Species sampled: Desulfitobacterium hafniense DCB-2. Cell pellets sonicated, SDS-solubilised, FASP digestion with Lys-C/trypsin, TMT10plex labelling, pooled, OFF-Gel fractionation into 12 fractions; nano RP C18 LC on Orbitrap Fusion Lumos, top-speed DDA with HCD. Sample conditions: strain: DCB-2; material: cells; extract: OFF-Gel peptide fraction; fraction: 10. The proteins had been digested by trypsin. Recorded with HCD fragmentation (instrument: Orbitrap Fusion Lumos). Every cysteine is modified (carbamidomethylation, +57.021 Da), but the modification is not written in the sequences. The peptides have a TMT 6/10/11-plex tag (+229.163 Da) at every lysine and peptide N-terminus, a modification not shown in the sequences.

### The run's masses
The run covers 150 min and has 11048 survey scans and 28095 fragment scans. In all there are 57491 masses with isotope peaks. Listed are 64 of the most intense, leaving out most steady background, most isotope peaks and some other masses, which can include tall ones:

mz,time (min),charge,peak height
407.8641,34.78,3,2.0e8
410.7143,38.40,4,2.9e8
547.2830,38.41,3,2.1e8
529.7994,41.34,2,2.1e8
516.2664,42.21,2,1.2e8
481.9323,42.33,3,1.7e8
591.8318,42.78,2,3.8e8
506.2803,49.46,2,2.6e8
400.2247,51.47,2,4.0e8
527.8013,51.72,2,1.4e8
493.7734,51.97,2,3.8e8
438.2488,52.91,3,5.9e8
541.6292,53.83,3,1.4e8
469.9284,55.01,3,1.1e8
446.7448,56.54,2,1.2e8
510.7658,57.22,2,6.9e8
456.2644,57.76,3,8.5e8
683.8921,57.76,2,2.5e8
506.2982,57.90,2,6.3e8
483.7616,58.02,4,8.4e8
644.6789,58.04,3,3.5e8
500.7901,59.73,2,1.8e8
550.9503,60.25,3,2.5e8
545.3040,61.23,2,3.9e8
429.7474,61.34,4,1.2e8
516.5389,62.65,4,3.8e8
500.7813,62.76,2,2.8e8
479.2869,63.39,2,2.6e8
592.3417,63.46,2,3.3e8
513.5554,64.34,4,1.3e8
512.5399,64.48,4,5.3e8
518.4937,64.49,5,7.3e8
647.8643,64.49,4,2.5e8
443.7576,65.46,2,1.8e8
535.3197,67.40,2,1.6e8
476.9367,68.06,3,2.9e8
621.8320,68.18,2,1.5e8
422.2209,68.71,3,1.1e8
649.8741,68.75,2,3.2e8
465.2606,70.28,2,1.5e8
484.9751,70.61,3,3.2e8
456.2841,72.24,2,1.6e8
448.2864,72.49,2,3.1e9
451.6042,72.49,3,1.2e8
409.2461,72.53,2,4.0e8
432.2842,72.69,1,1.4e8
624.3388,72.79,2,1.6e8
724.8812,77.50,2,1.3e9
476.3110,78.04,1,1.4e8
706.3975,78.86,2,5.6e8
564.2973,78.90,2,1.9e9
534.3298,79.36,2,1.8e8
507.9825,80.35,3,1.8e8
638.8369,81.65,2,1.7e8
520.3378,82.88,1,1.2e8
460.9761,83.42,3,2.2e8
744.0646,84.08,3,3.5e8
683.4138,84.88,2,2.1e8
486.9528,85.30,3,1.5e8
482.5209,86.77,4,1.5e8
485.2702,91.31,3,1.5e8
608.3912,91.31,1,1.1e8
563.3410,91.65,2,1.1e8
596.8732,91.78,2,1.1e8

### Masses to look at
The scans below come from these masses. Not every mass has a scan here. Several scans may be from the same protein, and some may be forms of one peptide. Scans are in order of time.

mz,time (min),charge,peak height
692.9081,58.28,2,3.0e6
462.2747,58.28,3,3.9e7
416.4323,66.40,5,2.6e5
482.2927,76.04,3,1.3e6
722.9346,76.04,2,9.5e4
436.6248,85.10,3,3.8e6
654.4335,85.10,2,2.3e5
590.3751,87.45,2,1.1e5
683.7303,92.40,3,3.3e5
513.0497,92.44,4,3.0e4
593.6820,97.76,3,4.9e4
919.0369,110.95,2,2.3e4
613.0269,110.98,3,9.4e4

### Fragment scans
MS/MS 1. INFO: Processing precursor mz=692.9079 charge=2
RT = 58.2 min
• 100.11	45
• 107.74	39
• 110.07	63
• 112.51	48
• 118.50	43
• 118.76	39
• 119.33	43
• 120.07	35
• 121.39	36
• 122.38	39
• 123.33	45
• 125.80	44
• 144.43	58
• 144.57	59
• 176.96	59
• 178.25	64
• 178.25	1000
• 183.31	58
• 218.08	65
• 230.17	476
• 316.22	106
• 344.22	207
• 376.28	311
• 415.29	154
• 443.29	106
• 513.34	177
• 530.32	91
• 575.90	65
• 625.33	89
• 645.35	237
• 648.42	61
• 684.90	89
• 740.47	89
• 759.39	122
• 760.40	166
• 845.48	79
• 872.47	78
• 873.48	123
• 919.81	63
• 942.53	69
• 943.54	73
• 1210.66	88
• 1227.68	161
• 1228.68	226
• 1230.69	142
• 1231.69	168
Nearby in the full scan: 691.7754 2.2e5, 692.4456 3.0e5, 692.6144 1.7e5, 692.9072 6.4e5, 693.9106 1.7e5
Ion assignments:
376.28  y1
513.34  y2
740.47  y4
942.53  y6
344.22  b1
443.29  b2
530.32  b3
645.35  b4
759.39  b5
872.47  b6
316.22  a1
415.29  a2
110.07  Imm-H
230.17  intact tag
943.54  y6 iso1
Assignment: NVSDNLHK - firm
Protein: 2-isopropylmalate synthase (leuA, Q24PE3)

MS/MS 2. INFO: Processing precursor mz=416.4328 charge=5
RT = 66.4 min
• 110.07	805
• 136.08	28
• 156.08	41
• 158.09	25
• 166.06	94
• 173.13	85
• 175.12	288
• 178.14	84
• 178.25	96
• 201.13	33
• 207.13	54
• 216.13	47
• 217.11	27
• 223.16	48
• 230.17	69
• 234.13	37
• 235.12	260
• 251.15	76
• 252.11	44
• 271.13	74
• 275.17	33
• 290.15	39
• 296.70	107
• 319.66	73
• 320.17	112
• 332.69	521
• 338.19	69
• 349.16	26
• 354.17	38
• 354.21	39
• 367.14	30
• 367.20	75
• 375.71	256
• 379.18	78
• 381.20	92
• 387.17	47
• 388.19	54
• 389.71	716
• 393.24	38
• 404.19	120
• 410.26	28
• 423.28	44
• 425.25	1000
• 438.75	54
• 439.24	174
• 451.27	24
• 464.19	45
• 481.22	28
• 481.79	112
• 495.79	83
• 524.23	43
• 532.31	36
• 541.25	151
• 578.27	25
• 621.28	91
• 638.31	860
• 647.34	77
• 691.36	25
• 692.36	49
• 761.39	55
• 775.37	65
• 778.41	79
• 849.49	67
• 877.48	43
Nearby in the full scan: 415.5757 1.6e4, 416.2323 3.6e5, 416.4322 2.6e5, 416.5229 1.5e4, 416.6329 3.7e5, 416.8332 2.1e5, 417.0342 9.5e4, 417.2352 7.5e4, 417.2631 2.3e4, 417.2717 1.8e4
Ion assignments:
175.12  y1
290.15  y2
404.19  y3
541.25  y4
271.13  y4(2+)
638.31  y5
319.66  y5(2+)
775.37  y6
388.19  y6(2+)
393.24  b1
275.17  b2(2+)
332.69  b3(2+)
778.41  b4
389.71  b4(2+)
877.48  b5
439.24  b5(2+)
495.79  b6(2+)
158.09  y1-NH3
387.17  y3-NH3
524.23  y4-NH3
621.28  y5-NH3
379.18  y6-H2O(2+)
532.31  b2-NH3
647.34  b3-NH3
761.39  b4-NH3
381.20  b4-NH3(2+)
849.49  a5
173.13  LS-CO internal
201.13  LS internal
207.13  HP-CO internal
223.16  LH-CO internal
235.12  HP internal
251.15  LH internal
252.11  HN internal
320.17  SLH-H2O internal
338.19  SLH internal
349.16  PHN internal
367.14  HND internal
451.27  LSLH internal
464.19  PHND internal
110.07  Imm-H
136.08  Imm-Y
230.17  intact tag
Assignment: YRDNVILSLHPHNDR - firm
Protein: 2-isopropylmalate synthase (leuA, Q24PE3)

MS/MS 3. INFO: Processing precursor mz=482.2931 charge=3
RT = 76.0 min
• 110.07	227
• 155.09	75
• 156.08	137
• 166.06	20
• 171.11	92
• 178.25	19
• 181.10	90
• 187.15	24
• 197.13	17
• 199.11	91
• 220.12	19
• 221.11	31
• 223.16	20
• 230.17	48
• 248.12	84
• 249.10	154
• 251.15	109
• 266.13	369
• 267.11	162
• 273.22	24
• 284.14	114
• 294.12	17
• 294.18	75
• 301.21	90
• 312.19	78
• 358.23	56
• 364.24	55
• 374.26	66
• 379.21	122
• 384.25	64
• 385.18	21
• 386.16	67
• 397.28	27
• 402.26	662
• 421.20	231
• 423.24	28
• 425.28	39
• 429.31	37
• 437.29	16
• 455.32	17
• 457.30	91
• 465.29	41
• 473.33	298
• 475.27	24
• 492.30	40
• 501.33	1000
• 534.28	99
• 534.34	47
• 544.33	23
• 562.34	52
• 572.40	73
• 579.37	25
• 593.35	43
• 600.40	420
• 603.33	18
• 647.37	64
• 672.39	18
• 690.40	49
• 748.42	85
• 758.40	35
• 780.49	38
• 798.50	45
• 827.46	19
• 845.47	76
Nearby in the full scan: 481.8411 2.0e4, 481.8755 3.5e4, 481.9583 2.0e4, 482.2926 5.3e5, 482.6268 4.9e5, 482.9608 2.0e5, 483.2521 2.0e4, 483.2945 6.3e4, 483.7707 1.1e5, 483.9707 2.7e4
Ion assignments:
156.08  y1
284.14  y2
421.20  y3
534.28  y4
647.37  y5
748.42  y6
845.47  y7
423.24  y7(2+)
301.21  b1
402.26  b2
501.33  b3
600.40  b4
798.50  b6
266.13  y2-H2O
267.11  y2-NH3
827.46  y7-H2O
384.25  b2-H2O
780.49  b6-H2O
273.22  a1
374.26  a2
473.33  a3
572.40  a4
171.11  PT-CO internal
181.10  PT-H2O internal
197.13  VP internal
199.11  PT internal
223.16  IH-CO internal
251.15  IH internal
294.18  PTI-H2O internal
312.19  PTI internal
364.24  IIH internal
379.21  IHQ internal
425.28  PTII internal
465.29  TIIH internal
492.30  IIHQ internal
562.34  PTIIH internal
690.40  PTIIHQ internal
110.07  Imm-H
230.17  intact tag
Assignment: ATVVPTIIHQH - firm
Protein: DEAD/DEAH box helicase domain protein (Dhaf_2927, B8FYM7)

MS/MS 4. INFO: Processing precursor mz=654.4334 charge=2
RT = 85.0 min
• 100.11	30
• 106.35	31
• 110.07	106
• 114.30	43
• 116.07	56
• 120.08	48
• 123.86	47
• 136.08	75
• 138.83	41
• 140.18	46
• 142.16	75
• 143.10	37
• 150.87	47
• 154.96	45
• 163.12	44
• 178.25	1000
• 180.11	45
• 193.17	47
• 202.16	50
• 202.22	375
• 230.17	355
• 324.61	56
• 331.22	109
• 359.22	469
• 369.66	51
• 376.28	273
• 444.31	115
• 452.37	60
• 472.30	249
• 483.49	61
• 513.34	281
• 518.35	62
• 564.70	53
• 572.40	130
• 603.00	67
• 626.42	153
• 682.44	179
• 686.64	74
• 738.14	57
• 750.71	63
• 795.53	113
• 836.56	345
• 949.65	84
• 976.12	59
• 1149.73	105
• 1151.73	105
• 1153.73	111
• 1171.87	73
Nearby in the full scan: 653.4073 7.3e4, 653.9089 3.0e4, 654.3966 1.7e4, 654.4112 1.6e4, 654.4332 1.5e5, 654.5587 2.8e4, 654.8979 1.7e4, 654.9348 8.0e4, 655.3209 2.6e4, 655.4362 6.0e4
Ion assignments:
376.28  y1
513.34  y2
626.42  y3
836.56  y5
949.65  y6
359.22  b1
472.30  b2
682.44  b4
795.53  b5
331.22  a1
444.31  a2
110.07  Imm-H
230.17  intact tag
Assignment: ELPLLHK - good
Protein: DEAD/DEAH box helicase domain protein (Dhaf_2927, B8FYM7)

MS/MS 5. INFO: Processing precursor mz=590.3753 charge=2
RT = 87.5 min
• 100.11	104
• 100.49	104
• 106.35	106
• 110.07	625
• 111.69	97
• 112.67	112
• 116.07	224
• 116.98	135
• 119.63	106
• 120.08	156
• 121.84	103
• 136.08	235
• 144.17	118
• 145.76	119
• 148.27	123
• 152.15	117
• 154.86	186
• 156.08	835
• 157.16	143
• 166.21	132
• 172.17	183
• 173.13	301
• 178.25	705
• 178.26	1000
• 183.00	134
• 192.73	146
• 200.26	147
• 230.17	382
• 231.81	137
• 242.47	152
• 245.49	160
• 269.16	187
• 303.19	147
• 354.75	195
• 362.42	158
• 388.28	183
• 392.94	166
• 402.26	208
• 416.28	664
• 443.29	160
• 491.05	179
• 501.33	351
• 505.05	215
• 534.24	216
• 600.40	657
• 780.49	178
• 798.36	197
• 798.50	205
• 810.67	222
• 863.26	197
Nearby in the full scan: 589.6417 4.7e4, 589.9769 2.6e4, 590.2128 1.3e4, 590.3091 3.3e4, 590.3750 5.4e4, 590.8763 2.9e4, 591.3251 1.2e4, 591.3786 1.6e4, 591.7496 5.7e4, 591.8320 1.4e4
Compared with scan 3, the neutral mass is about 265.12 Da lighter. Recurring here: scan 3's b2, b3, b4, b6 and y1. Shifted by that mass: that scan's y4 to 269.16 (y2 here).
Ion assignments:
156.08  y1
269.16  y2
402.26  b2
501.33  b3
600.40  b4
798.50  b6
780.49  b6-H2O
110.07  Imm-H
230.17  intact tag
Assignment: ATVVPTIIH - firm
Protein: DEAD/DEAH box helicase domain protein (Dhaf_2927, B8FYM7)

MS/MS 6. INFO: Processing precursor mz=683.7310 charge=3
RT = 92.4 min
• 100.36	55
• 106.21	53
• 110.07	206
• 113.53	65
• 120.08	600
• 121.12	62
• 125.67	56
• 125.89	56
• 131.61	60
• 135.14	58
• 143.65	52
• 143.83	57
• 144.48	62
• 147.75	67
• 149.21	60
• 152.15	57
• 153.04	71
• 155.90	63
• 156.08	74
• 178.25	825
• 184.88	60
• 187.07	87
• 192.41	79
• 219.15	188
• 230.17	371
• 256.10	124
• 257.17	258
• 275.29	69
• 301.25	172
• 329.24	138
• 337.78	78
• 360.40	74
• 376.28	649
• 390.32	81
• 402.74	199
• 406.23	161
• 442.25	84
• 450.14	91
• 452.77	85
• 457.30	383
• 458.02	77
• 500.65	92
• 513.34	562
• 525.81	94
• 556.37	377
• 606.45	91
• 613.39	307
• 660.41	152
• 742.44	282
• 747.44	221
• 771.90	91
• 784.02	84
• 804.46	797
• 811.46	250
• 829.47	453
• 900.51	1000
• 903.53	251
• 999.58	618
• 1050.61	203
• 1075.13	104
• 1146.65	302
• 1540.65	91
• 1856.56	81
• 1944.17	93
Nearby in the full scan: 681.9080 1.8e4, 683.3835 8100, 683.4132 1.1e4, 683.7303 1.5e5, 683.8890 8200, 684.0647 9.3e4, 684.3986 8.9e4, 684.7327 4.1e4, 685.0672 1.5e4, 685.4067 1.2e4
Ion assignments:
376.28  y1
513.34  y2
257.17  y2(2+)
660.41  y3
747.44  y4
804.46  y5
402.74  y5(2+)
903.53  y6
1050.61  y7
525.81  y7(2+)
329.24  b1
457.30  b2
556.37  b3
613.39  b4
742.44  b5
829.47  b6
900.51  b7
999.58  b8
1146.65  b9
811.46  b6-H2O
301.25  a1
187.07  GE internal
110.07  Imm-H
120.08  Imm-F
230.17  intact tag
Assignment: VQVGESAVFVGSFHK - firm
Protein: Peptidase M42 family protein (Dhaf_2766, B8FX71)

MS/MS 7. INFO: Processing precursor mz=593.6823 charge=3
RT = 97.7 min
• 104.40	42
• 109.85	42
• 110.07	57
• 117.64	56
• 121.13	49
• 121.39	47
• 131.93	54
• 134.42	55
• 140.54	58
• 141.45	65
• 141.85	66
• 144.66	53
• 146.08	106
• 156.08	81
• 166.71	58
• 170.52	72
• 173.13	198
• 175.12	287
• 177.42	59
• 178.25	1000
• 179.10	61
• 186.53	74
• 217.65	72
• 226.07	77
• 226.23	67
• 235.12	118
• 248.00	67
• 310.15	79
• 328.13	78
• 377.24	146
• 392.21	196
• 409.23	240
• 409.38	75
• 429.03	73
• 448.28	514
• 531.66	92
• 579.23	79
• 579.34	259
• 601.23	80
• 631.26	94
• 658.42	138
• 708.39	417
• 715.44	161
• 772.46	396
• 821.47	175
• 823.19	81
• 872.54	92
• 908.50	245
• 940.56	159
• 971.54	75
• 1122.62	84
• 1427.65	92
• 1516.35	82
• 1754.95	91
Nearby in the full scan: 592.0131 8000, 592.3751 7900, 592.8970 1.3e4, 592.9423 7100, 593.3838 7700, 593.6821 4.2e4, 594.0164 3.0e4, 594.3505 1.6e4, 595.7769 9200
Ion assignments:
175.12  y1
409.23  y3
579.34  y5
708.39  y6
821.47  y7
908.50  y8
377.24  b1
448.28  b2
658.42  b4
715.44  b5
772.46  b6
392.21  y3-NH3
940.56  b8-H2O
235.12  PH internal
110.07  Imm-H
Assignment: FAPLGGVSIQ(+0.98)GLPHR - firm
Protein: Peptidase M42 family protein (Dhaf_2766, B8FX71)

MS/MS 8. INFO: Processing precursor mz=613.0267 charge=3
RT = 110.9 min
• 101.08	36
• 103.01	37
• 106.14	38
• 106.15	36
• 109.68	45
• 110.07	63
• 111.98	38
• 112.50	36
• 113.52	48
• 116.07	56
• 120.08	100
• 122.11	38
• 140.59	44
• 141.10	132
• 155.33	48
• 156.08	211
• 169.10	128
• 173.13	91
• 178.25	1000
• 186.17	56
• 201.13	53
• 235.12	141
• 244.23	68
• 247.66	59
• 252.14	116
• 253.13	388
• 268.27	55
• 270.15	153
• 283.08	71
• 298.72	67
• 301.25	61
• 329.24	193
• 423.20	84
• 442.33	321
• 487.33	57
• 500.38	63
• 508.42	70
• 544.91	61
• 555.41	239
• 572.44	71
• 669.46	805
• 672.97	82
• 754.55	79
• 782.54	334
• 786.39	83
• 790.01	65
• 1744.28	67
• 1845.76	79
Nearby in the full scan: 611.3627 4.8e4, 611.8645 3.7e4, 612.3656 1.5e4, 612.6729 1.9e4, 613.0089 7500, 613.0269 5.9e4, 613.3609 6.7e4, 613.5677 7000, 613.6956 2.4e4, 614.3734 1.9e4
Ion assignments:
156.08  y1
253.13  y2
786.39  y7
329.24  b1
442.33  b2
555.41  b3
669.46  b4
782.54  b5
235.12  y2-H2O
423.20  y4-CH4SO
301.25  a1
754.55  a5
141.10  PA-CO internal
169.10  PA internal
173.13  TV-CO internal
201.13  TV internal
252.14  PAT-H2O internal
270.15  PAT internal
110.07  Imm-H
Assignment: VIINLPATVSLSM(+15.99)PH - firm
Protein: 2-isopropylmalate synthase (leuA, Q24PE3)

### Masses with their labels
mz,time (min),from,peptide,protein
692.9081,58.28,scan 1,NVSDNLHK,leuA
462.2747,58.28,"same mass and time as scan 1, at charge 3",NVSDNLHK,leuA
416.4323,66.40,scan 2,YRDNVILSLHPHNDR,leuA
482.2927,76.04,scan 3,ATVVPTIIHQH,DEAD/DEAH box helicase domain protein (B8FYM7)
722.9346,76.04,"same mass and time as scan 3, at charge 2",ATVVPTIIHQH,DEAD/DEAH box helicase domain protein (B8FYM7)
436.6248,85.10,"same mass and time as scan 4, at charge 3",ELPLLHK,DEAD/DEAH box helicase domain protein (B8FYM7)
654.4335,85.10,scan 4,ELPLLHK,DEAD/DEAH box helicase domain protein (B8FYM7)
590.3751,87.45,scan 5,ATVVPTIIH,DEAD/DEAH box helicase domain protein (B8FYM7)
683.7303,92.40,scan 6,VQVGESAVFVGSFHK,Peptidase M42 family protein (B8FX71)
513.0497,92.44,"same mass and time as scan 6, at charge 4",VQVGESAVFVGSFHK,Peptidase M42 family protein (B8FX71)
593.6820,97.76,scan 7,FAPLGGVSIQ(+0.98)GLPHR,Peptidase M42 family protein (B8FX71)
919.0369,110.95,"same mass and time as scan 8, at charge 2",VIINLPATVSLSM(+15.99)PH,leuA
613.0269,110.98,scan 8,VIINLPATVSLSM(+15.99)PH,leuA

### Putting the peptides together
- Scans 1, 2 and 8: 3 peptides of 2-isopropylmalate synthase (leuA, Q24PE3). These scans cover residues 205-219, 234-248 and 414-421 of its 557 residues.
- Scans 3, 4 and 5: 3 peptides of DEAD/DEAH box helicase domain protein (Dhaf_2927, B8FYM7). These scans cover residues 217-227 and 356-362 of its 443 residues.
- Scans 6 and 7: 2 peptides of Peptidase M42 family protein (Dhaf_2766, B8FX71). These scans cover residues 87-101 and 145-159 of its 336 residues.